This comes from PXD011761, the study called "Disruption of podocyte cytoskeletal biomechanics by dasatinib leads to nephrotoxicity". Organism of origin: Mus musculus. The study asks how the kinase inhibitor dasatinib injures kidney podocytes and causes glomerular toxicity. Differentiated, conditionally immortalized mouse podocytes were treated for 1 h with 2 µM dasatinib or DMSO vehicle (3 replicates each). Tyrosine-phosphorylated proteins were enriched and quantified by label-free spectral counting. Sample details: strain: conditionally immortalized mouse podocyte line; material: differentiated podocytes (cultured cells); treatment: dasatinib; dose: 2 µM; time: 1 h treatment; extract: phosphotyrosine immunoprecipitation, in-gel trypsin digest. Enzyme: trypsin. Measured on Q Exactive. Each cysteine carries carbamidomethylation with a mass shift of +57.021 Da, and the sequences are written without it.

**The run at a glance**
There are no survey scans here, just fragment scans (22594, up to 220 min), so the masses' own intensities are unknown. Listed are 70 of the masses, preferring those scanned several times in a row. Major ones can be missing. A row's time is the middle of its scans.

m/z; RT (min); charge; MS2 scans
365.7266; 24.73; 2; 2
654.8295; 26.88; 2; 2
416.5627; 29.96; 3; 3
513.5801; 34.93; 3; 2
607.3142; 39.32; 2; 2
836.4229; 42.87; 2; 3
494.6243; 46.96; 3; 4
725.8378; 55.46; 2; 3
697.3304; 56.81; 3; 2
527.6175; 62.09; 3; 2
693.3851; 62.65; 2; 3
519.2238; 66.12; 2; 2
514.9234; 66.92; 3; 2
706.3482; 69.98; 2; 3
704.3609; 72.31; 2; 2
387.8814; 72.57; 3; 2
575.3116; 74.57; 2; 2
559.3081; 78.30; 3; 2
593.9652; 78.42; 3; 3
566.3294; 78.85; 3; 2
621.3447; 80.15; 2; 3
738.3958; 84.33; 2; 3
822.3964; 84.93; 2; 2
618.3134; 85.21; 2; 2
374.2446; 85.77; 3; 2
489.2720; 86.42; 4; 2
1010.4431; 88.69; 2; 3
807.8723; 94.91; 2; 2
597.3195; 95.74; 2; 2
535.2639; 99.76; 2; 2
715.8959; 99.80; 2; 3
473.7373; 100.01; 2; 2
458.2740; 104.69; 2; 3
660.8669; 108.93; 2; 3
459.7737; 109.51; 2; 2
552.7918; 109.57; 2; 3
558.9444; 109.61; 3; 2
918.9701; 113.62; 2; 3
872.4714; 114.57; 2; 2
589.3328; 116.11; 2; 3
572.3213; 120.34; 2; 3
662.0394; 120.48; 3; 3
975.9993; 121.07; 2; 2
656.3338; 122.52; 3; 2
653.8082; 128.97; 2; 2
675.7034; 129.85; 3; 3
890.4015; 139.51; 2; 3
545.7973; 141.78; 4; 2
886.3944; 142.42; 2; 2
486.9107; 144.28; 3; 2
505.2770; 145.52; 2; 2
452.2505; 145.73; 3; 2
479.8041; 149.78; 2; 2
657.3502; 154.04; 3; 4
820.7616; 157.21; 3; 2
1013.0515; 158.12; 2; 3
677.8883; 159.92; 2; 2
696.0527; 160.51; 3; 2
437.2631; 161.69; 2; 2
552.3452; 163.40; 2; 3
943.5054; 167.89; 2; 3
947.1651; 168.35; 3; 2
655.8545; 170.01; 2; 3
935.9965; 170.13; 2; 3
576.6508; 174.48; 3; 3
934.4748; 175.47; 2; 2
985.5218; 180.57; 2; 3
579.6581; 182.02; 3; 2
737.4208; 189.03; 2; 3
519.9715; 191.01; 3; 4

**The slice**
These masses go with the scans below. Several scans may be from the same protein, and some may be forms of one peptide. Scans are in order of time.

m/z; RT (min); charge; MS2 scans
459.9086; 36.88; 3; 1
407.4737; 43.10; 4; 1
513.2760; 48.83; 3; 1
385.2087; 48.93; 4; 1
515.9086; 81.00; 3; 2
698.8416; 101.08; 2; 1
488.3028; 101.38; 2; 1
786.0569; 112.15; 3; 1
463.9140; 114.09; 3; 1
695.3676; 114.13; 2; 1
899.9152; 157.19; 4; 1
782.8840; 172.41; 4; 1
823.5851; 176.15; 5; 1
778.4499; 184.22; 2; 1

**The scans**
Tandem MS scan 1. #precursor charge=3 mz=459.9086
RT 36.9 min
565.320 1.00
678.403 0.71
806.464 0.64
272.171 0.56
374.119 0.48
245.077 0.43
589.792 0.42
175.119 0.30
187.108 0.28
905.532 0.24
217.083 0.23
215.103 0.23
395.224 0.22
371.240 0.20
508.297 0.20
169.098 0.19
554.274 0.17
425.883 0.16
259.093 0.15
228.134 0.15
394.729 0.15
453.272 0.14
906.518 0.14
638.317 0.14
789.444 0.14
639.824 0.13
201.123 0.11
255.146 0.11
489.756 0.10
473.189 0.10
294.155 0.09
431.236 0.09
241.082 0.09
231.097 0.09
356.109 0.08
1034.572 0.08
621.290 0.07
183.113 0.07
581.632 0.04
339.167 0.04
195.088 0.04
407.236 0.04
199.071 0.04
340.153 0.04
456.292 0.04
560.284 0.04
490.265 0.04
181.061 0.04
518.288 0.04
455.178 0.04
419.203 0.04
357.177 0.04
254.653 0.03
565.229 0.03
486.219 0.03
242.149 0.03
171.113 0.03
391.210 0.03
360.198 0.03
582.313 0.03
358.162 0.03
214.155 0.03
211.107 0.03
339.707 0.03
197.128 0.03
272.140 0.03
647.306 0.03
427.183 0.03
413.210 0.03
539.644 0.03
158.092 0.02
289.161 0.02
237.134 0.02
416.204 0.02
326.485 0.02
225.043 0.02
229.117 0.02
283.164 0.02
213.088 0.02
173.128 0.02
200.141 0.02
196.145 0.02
Fragment annotation: 175.12 (y1), 565.32 (y4), 283.16 (y4^2+), 678.40 (y5), 339.71 (y5^2+), 806.46 (y6), 259.09 (b2), 158.09 (y1-NH3), 789.44 (y6-NH3), 394.73 (y6-H2O^2+), 395.22 (y6-NH3^2+), 241.08 (b2-H2O), 231.10 (a2), 391.21 (SRF internal)
Interpretation: EELEAQLSRFR
Est. probability: 0.95
Protein: Carbohydrate deacetylase (Ydjc, Q14BV6)

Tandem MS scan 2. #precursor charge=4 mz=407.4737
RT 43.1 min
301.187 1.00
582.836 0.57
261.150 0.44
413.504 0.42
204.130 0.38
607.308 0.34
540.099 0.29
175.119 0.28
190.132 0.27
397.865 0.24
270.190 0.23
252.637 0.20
Fragment annotation: 204.13 (y2), 301.19 (y3), 270.19 (b2), 261.15 (b4^2+), 607.31 (b10^2+), 252.64 (b4-NH3^2+)
Interpretation: RIHNPLEHSELPGK
Est. probability: 0.90
Protein: Leucine zipper protein 1 (Luzp1, Q8R4U7)

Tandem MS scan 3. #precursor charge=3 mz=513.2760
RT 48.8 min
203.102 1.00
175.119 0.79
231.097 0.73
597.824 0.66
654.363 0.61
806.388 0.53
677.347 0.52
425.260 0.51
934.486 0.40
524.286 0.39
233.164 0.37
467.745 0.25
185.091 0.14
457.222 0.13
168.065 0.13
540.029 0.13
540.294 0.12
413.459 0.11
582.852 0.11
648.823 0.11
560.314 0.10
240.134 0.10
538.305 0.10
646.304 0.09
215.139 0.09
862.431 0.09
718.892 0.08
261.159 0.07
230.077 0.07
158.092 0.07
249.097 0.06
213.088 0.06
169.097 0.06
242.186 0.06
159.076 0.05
Fragment annotation: 175.12 (y1), 425.26 (y3), 540.29 (y4), 677.35 (y5), 806.39 (y6), 934.49 (y7), 467.75 (y7^2+), 524.29 (y8^2+), 597.82 (y9^2+), 654.36 (y10^2+), 718.89 (y11^2+), 231.10 (b2), 158.09 (y1-NH3), 213.09 (b2-H2O), 203.10 (a2), 233.16 (LF-CO internal), 242.19 (LK internal), 261.16 (LF internal)
Interpretation: TELFLKEHDHLR
Est. probability: 0.99
Protein: Golgi SNAP receptor complex member 1 (Gosr1, O88630)

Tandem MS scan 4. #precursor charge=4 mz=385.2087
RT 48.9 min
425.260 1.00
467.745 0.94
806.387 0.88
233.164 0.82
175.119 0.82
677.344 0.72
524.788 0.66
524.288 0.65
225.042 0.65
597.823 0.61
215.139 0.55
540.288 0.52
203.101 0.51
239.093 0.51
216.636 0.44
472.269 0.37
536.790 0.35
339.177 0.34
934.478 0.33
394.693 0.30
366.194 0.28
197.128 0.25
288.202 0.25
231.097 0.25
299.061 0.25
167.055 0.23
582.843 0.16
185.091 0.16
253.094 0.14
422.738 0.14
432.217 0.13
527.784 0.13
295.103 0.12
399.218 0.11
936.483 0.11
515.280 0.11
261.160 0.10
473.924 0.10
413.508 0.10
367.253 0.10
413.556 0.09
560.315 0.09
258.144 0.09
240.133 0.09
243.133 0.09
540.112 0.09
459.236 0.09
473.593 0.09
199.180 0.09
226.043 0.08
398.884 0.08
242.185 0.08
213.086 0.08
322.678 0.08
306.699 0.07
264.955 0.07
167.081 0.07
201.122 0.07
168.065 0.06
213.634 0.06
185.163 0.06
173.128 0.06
Same neutral mass as scan 3, in a different charge state and at about the same time. Recurring here: scan 3's y3, y4, y5, y6, y7, y7^2+, y8^2+ and y9^2+.
Fragment annotation: 175.12 (y1), 288.20 (y2), 425.26 (y3), 540.29 (y4), 677.34 (y5), 339.18 (y5^2+), 806.39 (y6), 934.48 (y7), 467.75 (y7^2+), 524.29 (y8^2+), 597.82 (y9^2+), 398.88 (y9^3+), 231.10 (b2), 394.69 (y6-H2O^2+), 459.24 (y7-NH3^2+), 515.28 (y8-H2O^2+), 213.09 (b2-H2O), 203.10 (a2), 215.14 (EL-CO internal), 233.16 (LF-CO internal), 240.13 (KE-H2O internal), 242.19 (LK internal), 243.13 (EL internal), 253.09 (HD internal), 258.14 (KE internal), 261.16 (LF internal), 399.22 (y9^3+ isotope), 524.79 (y8^2+ isotope)
Interpretation: TELFLKEHDHLR
Est. probability: 0.99
Protein: Golgi SNAP receptor complex member 1 (Gosr1, O88630)

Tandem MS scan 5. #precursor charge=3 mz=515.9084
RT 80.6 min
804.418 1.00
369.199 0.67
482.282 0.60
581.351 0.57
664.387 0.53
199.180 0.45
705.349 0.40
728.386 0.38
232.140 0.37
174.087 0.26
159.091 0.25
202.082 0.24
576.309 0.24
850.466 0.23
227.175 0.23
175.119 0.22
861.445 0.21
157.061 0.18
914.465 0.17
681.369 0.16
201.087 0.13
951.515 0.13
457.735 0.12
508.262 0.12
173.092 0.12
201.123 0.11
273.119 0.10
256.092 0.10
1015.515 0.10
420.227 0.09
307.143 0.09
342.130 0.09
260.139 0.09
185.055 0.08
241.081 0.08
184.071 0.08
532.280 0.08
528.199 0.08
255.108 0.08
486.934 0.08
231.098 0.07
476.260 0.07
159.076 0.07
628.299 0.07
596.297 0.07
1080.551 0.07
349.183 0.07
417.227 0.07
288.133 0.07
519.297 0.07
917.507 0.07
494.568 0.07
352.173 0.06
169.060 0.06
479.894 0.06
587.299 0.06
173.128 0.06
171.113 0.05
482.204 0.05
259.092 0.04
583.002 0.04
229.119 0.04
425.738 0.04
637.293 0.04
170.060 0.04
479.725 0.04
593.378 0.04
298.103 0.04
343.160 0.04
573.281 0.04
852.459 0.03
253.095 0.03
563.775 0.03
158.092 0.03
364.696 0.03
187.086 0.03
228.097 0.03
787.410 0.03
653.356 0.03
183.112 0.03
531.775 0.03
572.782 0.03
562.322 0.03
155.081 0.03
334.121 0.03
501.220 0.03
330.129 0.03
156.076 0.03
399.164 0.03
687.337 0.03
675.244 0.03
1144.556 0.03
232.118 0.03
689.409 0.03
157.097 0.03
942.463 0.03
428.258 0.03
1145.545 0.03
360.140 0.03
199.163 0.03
Fragment annotation: 175.12 (y1), 232.14 (y2), 369.20 (y3), 482.28 (y4), 581.35 (y5), 728.39 (y6), 364.70 (y6^2+), 914.47 (y7), 457.74 (y7^2+), 1015.52 (y8), 508.26 (y8^2+), 1144.56 (y9), 572.78 (y9^2+), 202.08 (b2), 273.12 (b3), 158.09 (y1-NH3), 352.17 (y3-NH3), 664.39 (y6-CH4SO), 850.47 (y7-CH4SO), 425.74 (y7-CH4SO^2+), 951.52 (y8-CH4SO), 476.26 (y8-CH4SO^2+), 1080.55 (y9-CH4SO), 563.78 (y9-H2O^2+), 628.30 (y10-H2O^2+), 184.07 (b2-H2O), 185.06 (b2-NH3), 255.11 (b3-H2O), 256.09 (b3-NH3), 174.09 (a2), 159.08 (SA internal), 173.09 (AE-CO internal), 201.09 (AE internal), 231.10 (ET internal), 241.08 (EE-H2O internal), 259.09 (EE internal), 260.14 (TW-CO internal), 288.13 (TW internal), 330.13 (AEE internal), 334.12 (WM(ox) internal), 342.13 (EET-H2O internal), 360.14 (EET internal), 159.09 (Imm-W), 573.28 (y9^2+ isotope)
Interpretation: NSAEETWM(ox)VIHGR
Est. probability: 0.99
Protein: Cytochrome b5 type B (Cyb5b, Q9CQX2)
Probable co-eluting peptide: LIVENLSSR/2 at m/z 515.80, with 227.18 (b2), 349.18 (y3), 576.31 (y5), 705.35 (y6), 804.42 (y7), 917.51 (y8)

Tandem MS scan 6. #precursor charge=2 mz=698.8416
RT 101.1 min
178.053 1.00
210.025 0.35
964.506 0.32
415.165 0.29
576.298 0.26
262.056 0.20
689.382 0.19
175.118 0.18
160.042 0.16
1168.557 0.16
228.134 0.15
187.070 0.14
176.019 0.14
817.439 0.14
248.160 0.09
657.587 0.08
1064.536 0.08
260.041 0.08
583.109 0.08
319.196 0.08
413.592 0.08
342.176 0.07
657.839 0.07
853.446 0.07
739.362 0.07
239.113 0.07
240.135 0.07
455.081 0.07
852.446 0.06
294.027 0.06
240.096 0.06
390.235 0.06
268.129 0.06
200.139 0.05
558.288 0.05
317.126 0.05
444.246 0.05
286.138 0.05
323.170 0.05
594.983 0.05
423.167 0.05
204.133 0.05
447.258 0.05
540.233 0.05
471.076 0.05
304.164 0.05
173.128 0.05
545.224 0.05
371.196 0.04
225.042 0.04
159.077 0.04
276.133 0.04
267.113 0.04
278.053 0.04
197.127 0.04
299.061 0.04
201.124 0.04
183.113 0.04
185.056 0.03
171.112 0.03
Fragment annotation: 248.16 (y2), 319.20 (y3), 447.26 (y4), 576.30 (y5), 689.38 (y6), 817.44 (y7), 964.51 (y8), 187.07 (b2), 286.14 (b3), 558.29 (y5-H2O), 268.13 (b3-H2O), 415.17 (b4-H2O), 159.08 (a2), 423.17 (M(ox)FQ internal)
Interpretation: EGVM(ox)FQIEQATK
Est. probability: 0.99
Protein: Mammalian ependymin-related protein 1 (Epdr1, Q99M71)

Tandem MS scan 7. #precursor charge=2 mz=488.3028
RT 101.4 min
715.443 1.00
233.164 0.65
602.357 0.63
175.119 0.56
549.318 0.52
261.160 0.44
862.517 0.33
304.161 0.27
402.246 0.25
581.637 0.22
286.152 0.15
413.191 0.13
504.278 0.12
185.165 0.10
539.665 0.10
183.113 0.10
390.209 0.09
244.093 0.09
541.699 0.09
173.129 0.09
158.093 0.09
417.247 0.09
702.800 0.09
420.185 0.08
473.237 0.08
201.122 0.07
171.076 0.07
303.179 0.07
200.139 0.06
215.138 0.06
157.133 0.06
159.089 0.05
Fragment annotation: 175.12 (y1), 390.21 (y3), 602.36 (y5), 715.44 (y6), 862.52 (y7), 261.16 (b2), 158.09 (y1-NH3), 233.16 (a2)
Interpretation: IFLLVQSR
Est. probability: 0.95
Protein: Keratinocyte-associated transmembrane protein 2 (Kct2, Q8K201) (or a close relative)

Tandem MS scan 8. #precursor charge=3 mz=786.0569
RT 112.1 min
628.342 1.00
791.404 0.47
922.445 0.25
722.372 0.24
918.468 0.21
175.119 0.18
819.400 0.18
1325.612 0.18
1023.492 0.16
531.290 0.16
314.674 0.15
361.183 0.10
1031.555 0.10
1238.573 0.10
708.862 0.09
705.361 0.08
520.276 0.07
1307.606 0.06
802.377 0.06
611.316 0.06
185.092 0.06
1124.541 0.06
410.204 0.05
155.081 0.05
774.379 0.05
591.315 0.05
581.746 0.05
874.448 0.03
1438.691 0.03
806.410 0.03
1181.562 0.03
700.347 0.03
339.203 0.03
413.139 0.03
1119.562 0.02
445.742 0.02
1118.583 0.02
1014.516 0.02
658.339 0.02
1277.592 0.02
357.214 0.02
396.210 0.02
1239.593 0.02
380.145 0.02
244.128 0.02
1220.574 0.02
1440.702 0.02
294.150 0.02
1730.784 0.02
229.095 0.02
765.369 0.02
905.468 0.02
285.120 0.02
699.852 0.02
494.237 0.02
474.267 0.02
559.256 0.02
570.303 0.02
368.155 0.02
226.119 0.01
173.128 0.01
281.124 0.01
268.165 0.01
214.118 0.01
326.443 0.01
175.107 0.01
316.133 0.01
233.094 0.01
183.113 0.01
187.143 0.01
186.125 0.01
Fragment annotation: 175.12 (y1), 361.18 (y3), 474.27 (y4), 531.29 (y5), 628.34 (y6), 314.67 (y6^2+), 791.40 (y7), 396.21 (y7^2+), 922.45 (y8), 1023.49 (y9), 1124.54 (y10), 1181.56 (y11), 1238.57 (y12), 1325.61 (y13), 1438.69 (y14), 244.13 (b2), 357.21 (b3), 520.28 (b4), 591.32 (b5), 705.36 (b6), 819.40 (b7), 410.20 (b7^2+), 918.47 (b8), 1031.56 (b9), 1118.58 (b10), 611.32 (y6-NH3), 774.38 (y7-NH3), 1220.57 (y12-H2O), 1307.61 (y13-H2O), 226.12 (b2-H2O), 339.20 (b3-H2O), 802.38 (b7-NH3), 1014.52 (b9-NH3), 658.34 (b13-H2O^2+), 708.86 (b14-H2O^2+), 155.08 (PG internal), 186.13 (NV-CO internal), 214.12 (NV internal), 229.10 (NN internal), 233.09 (TM internal), 268.17 (PGI internal)
Interpretation: KDLYANNVLSGGTTMYPGIADR
Est. probability: 0.99
Protein: Actin, alpha cardiac muscle 1 (Actc1, P68033) (or a close relative)

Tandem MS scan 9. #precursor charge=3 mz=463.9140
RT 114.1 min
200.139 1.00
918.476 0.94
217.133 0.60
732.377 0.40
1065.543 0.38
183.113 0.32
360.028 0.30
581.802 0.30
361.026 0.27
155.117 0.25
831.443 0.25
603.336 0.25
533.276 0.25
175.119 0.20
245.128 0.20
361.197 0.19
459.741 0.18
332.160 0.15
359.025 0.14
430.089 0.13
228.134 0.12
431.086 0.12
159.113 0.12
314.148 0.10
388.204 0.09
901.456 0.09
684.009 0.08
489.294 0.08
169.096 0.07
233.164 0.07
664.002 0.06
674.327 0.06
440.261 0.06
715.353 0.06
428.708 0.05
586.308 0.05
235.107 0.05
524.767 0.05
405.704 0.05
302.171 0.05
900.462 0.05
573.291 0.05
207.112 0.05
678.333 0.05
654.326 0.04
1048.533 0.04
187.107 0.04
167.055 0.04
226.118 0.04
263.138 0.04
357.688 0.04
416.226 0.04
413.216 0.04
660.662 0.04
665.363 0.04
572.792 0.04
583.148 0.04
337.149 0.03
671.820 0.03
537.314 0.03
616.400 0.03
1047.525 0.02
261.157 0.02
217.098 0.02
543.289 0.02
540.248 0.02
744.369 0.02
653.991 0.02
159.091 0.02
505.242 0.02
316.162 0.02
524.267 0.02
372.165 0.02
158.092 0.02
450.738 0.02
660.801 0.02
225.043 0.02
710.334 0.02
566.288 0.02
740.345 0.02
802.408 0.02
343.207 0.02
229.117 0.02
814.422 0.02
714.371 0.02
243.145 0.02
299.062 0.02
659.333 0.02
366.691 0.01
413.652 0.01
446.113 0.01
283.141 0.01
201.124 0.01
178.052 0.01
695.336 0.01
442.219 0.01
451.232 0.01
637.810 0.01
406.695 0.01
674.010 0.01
Fragment annotation: 175.12 (y1), 361.20 (y2), 489.29 (y3), 603.34 (y4), 302.17 (y4^2+), 732.38 (y5), 366.69 (y5^2+), 831.44 (y6), 416.23 (y6^2+), 918.48 (y7), 459.74 (y7^2+), 1065.54 (y8), 533.28 (y8^2+), 581.80 (y9^2+), 388.20 (y9^3+), 228.13 (b2), 158.09 (y1-NH3), 586.31 (y4-NH3), 714.37 (y5-H2O), 715.35 (y5-NH3), 357.69 (y5-H2O^2+), 814.42 (y6-NH3), 900.46 (y7-H2O), 450.74 (y7-H2O^2+), 451.23 (y7-NH3^2+), 1047.53 (y8-H2O), 524.27 (y8-H2O^2+), 524.77 (y8-NH3^2+), 572.79 (y9-H2O^2+), 573.29 (y9-NH3^2+), 200.14 (a2), 159.11 (SV-CO internal), 169.10 (SV-H2O internal), 187.11 (SV internal), 201.12 (VE-CO internal), 207.11 (FS-CO internal), 217.10 (FS-H2O internal), 217.13 (PF-CO internal), 229.12 (VE internal), 235.11 (FS internal), 243.15 (NK internal), 245.13 (PF internal), 314.15 (PFS-H2O internal), 332.16 (PFS internal), 159.09 (Imm-W)
Interpretation: NLPFSVENKWR
Est. probability: 0.99
Protein: Cytochrome c oxidase subunit 7C, mitochondrial (Cox7c, P17665)

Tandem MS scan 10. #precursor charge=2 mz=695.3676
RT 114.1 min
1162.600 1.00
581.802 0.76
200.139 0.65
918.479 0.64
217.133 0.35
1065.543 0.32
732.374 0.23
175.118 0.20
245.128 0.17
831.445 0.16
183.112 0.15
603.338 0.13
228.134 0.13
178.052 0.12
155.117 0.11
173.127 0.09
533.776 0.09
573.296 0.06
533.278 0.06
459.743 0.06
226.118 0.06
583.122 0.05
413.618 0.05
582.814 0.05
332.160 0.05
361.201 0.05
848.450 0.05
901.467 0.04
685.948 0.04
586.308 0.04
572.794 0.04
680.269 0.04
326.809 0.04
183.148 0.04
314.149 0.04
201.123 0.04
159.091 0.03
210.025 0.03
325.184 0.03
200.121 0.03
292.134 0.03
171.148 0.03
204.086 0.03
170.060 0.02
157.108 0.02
Same neutral mass as scan 9, at another charge and at about the same time. Shared peaks include that scan's y4, y5, y6, y7, y7^2+, y8, y8^2+ and y9^2+.
Fragment annotation: 175.12 (y1), 361.20 (y2), 603.34 (y4), 732.37 (y5), 831.45 (y6), 918.48 (y7), 459.74 (y7^2+), 1065.54 (y8), 533.28 (y8^2+), 1162.60 (y9), 581.80 (y9^2+), 228.13 (b2), 325.18 (b3), 157.11 (y1-H2O), 586.31 (y4-NH3), 901.47 (y7-NH3), 572.79 (y9-H2O^2+), 573.30 (y9-NH3^2+), 200.14 (a2), 217.13 (PF-CO internal), 245.13 (PF internal), 314.15 (PFS-H2O internal), 332.16 (PFS internal), 159.09 (Imm-W)
Interpretation: NLPFSVENKWR
Est. probability: 0.99
Protein: Cytochrome c oxidase subunit 7C, mitochondrial (Cox7c, P17665)

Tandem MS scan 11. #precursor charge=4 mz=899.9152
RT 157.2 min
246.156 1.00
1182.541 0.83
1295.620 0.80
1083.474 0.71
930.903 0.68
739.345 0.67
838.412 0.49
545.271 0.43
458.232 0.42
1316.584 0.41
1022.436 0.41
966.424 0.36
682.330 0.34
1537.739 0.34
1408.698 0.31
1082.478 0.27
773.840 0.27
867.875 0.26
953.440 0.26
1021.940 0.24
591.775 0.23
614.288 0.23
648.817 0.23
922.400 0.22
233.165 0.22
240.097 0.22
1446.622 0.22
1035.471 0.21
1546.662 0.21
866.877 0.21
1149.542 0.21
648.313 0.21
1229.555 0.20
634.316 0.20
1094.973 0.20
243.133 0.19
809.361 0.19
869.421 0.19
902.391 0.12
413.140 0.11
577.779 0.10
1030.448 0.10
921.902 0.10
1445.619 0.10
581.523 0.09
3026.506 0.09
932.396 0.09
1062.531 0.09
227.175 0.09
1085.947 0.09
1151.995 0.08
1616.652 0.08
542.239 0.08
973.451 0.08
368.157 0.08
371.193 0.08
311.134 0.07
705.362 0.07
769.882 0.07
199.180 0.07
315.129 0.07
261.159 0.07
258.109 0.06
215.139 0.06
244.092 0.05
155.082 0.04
Fragment annotation: 246.16 (y2), 458.23 (y4), 545.27 (y5), 682.33 (y6), 739.35 (y7), 838.41 (y8), 953.44 (y9), 1082.48 (y10), 1229.56 (y11), 1316.58 (y12), 1445.62 (y13), 1546.66 (y14), 773.84 (y14^2+), 809.36 (y15^2+), 866.88 (y16^2+), 902.39 (y17^2+), 930.90 (y18^2+), 966.42 (y19^2+), 1030.45 (y20^2+), 1094.97 (y21^2+), 261.16 (b2), 614.29 (b5), 1083.47 (b10), 542.24 (b10^2+), 1182.54 (b11), 591.78 (b11^2+), 1295.62 (b12), 648.31 (b12^2+), 1408.70 (b13), 1537.74 (b14), 921.90 (y18-H2O^2+), 922.40 (y18-NH3^2+), 1021.94 (y20-NH3^2+), 1085.95 (y21-H2O^2+), 233.17 (a2), 155.08 (PG internal), 199.18 (LL-CO internal), 215.14 (LE-CO internal), 227.18 (LL internal), 240.10 (EQ-H2O internal), 243.13 (LE internal), 244.09 (GGE internal), 258.11 (EQ internal), 315.13 (AGAD internal), 371.19 (LEQ internal), 648.82 (b12^2+ isotope), 1022.44 (y20-NH3^2+ isotope)
Interpretation: FLSEHPGGEEVLLEQAGADATESFEDVGHSPDAR
Est. probability: 0.99
Protein: Cytochrome b5 type B (Cyb5b, Q9CQX2)

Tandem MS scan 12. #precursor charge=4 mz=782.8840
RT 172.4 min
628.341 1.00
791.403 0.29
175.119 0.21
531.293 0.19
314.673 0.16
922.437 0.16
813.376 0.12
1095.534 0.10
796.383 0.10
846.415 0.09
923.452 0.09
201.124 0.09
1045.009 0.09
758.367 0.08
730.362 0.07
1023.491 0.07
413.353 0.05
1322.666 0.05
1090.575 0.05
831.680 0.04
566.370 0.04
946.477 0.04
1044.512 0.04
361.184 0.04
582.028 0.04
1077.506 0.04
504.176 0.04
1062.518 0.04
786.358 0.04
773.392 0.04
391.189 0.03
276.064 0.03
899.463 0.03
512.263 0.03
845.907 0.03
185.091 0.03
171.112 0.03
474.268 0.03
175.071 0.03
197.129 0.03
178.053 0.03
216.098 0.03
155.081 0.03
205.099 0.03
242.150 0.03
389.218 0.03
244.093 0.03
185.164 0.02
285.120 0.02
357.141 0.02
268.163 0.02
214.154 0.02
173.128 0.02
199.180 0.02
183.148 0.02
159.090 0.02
Compared with scan 8, this peptide measures about 772.36 Da heavier. Shared peaks include that scan's y3, y4, y5, y6, y6^2+, y7, y8 and y9. Shifted by that mass, divided by the ion's charge: that scan's b7^2+ to 796.38 (b13^2+ here).
Fragment annotation: 175.12 (y1), 361.18 (y3), 474.27 (y4), 531.29 (y5), 628.34 (y6), 314.67 (y6^2+), 791.40 (y7), 922.44 (y8), 1023.49 (y9), 276.06 (b2), 504.18 (b4), 796.38 (b13^2+), 845.91 (b14^2+), 923.45 (b25^3+), 773.39 (y7-H2O), 730.36 (b12-H2O^2+), 1044.51 (b19-H2O^2+), 1045.01 (b19-NH3^2+), 1095.53 (b20-NH3^2+), 155.08 (PG internal), 171.11 (GI internal), 173.13 (LS-CO internal), 201.12 (LS internal), 216.10 (GGT internal), 242.15 (GIA internal), 268.16 (PGI internal)
Interpretation: CDIDIRKDLYANNVLSGGTTMYPGIADR
Est. probability: 0.90
Protein: Actin, alpha cardiac muscle 1 (Actc1, P68033) (or a close relative)

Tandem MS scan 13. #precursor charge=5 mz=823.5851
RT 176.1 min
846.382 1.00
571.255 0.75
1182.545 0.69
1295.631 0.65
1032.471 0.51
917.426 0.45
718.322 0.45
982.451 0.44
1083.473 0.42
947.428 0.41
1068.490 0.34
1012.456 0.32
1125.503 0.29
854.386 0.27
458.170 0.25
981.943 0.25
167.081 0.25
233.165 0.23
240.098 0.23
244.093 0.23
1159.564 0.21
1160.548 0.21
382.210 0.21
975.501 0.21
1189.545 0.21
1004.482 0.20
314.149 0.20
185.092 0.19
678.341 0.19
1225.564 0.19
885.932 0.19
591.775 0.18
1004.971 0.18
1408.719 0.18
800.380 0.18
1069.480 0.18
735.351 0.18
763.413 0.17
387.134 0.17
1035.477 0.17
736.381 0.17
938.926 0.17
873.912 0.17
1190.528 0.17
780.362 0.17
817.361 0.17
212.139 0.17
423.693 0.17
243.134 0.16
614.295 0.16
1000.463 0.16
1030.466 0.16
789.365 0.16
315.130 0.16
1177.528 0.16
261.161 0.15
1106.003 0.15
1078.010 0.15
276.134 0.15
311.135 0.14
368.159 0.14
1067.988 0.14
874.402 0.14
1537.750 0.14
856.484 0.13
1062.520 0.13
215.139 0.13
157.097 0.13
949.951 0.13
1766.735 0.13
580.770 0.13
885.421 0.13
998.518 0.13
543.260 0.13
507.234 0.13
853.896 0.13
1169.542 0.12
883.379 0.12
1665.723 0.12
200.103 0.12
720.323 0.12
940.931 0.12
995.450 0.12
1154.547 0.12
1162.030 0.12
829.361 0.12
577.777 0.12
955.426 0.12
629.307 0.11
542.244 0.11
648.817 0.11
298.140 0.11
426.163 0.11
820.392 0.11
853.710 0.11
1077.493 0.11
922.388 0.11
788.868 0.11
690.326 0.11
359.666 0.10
Compared with scan 11, the neutral mass is about 517.26 Da heavier. Recurring here: that scan's b5, b10, b10^2+, b11, b11^2+, b12, b13 and b14. Shifted by that mass, divided by the ion's charge: that scan's y2 to 763.41 (y6 here), y4 to 975.50 (y8 here), y5 to 1062.52 (y9 here), y14^2+ to 1032.47 (y18^2+ here), y15^2+ to 1067.99 (y19^2+ here).
Fragment annotation: 763.41 (y6), 382.21 (y6^2+), 975.50 (y8), 1062.52 (y9), 678.34 (y12^2+), 800.38 (y14^2+), 873.91 (y15^2+), 917.43 (y16^2+), 981.94 (y17^2+), 1032.47 (y18^2+), 1067.99 (y19^2+), 1125.50 (y20^2+), 1189.55 (y22^2+), 261.16 (b2), 614.30 (b5), 1083.47 (b10), 542.24 (b10^2+), 1182.55 (b11), 591.78 (b11^2+), 1295.63 (b12), 1408.72 (b13), 1537.75 (b14), 885.42 (y16-CH4SO^2+), 949.95 (y17-CH4SO^2+), 233.17 (a2), 1154.55 (a11), 200.10 (AGA internal), 244.09 (GGE internal), 315.13 (AGAD internal), 982.45 (y17^2+ isotope), 1068.49 (y19^2+ isotope)
Interpretation: FLSEHPGGEEVLLEQAGADATESFEDVGHSPDAREM(ox)LK
Est. probability: 0.99
Protein: Cytochrome b5 type B (Cyb5b, Q9CQX2)

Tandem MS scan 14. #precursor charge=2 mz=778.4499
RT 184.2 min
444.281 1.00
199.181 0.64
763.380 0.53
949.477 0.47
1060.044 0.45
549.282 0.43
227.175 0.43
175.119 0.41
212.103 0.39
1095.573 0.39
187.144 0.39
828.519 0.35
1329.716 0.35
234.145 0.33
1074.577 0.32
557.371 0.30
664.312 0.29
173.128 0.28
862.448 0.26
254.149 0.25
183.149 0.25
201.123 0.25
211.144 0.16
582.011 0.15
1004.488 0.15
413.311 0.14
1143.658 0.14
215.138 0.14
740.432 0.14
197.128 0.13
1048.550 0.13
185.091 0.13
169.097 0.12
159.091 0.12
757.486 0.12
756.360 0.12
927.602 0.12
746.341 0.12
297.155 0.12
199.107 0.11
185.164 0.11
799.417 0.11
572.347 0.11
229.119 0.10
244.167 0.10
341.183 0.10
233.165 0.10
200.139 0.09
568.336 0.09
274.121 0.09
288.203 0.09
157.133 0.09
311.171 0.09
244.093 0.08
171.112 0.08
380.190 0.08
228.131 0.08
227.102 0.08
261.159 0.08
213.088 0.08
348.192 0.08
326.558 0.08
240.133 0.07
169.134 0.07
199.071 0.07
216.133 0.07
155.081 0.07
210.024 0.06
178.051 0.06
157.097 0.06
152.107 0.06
Fragment annotation: 234.15 (y2), 444.28 (y4), 557.37 (y5), 757.49 (y7), 828.52 (y8), 927.60 (y9), 1143.66 (y11), 1329.72 (y13), 227.18 (b2), 799.42 (b8), 216.13 (y2-H2O), 199.18 (a2)
Interpretation: LLADSEVASILPISK
Est. probability: 0.99
Protein: Golgi-associated kinase 1B (Gask1b, Q3UPI1)

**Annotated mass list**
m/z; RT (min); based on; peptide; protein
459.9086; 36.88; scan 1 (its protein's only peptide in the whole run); EELEAQLSRFR; Ydjc (rests on one peptide)
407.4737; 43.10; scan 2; RIHNPLEHSELPGK; Luzp1
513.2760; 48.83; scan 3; TELFLKEHDHLR; Gosr1
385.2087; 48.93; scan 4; TELFLKEHDHLR; Gosr1
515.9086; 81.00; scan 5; NSAEETWM(ox)VIHGR; Cyb5b
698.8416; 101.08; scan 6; EGVM(ox)FQIEQATK; Epdr1
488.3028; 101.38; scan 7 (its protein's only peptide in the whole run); IFLLVQSR; Kct2 (or a close relative) (rests on one peptide)
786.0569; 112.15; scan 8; KDLYANNVLSGGTTMYPGIADR; Actc1 (or a close relative)
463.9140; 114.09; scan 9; NLPFSVENKWR; Cox7c
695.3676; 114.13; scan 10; NLPFSVENKWR; Cox7c
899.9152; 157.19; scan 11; FLSEHPGGEEVLLEQAGADATESFEDVGHSPDAR; Cyb5b
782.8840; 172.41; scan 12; CDIDIRKDLYANNVLSGGTTMYPGIADR; Actc1 (or a close relative)
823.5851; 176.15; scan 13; FLSEHPGGEEVLLEQAGADATESFEDVGHSPDAREM(ox)LK; Cyb5b
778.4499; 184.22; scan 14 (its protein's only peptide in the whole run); LLADSEVASILPISK; Gask1b (rests on one peptide)

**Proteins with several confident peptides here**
- Scans 5, 11 and 13: 3 peptides of Cytochrome b5 type B (Cyb5b, Q9CQX2). These scans cover residues 32-44 and 51-88 of its 146 residues.
- Scans 8 and 12: 2 peptides of Actin, alpha cardiac muscle 1 (Actc1, P68033). These scans cover residues 287-314 of its 377 residues. Each could also come from a close relative.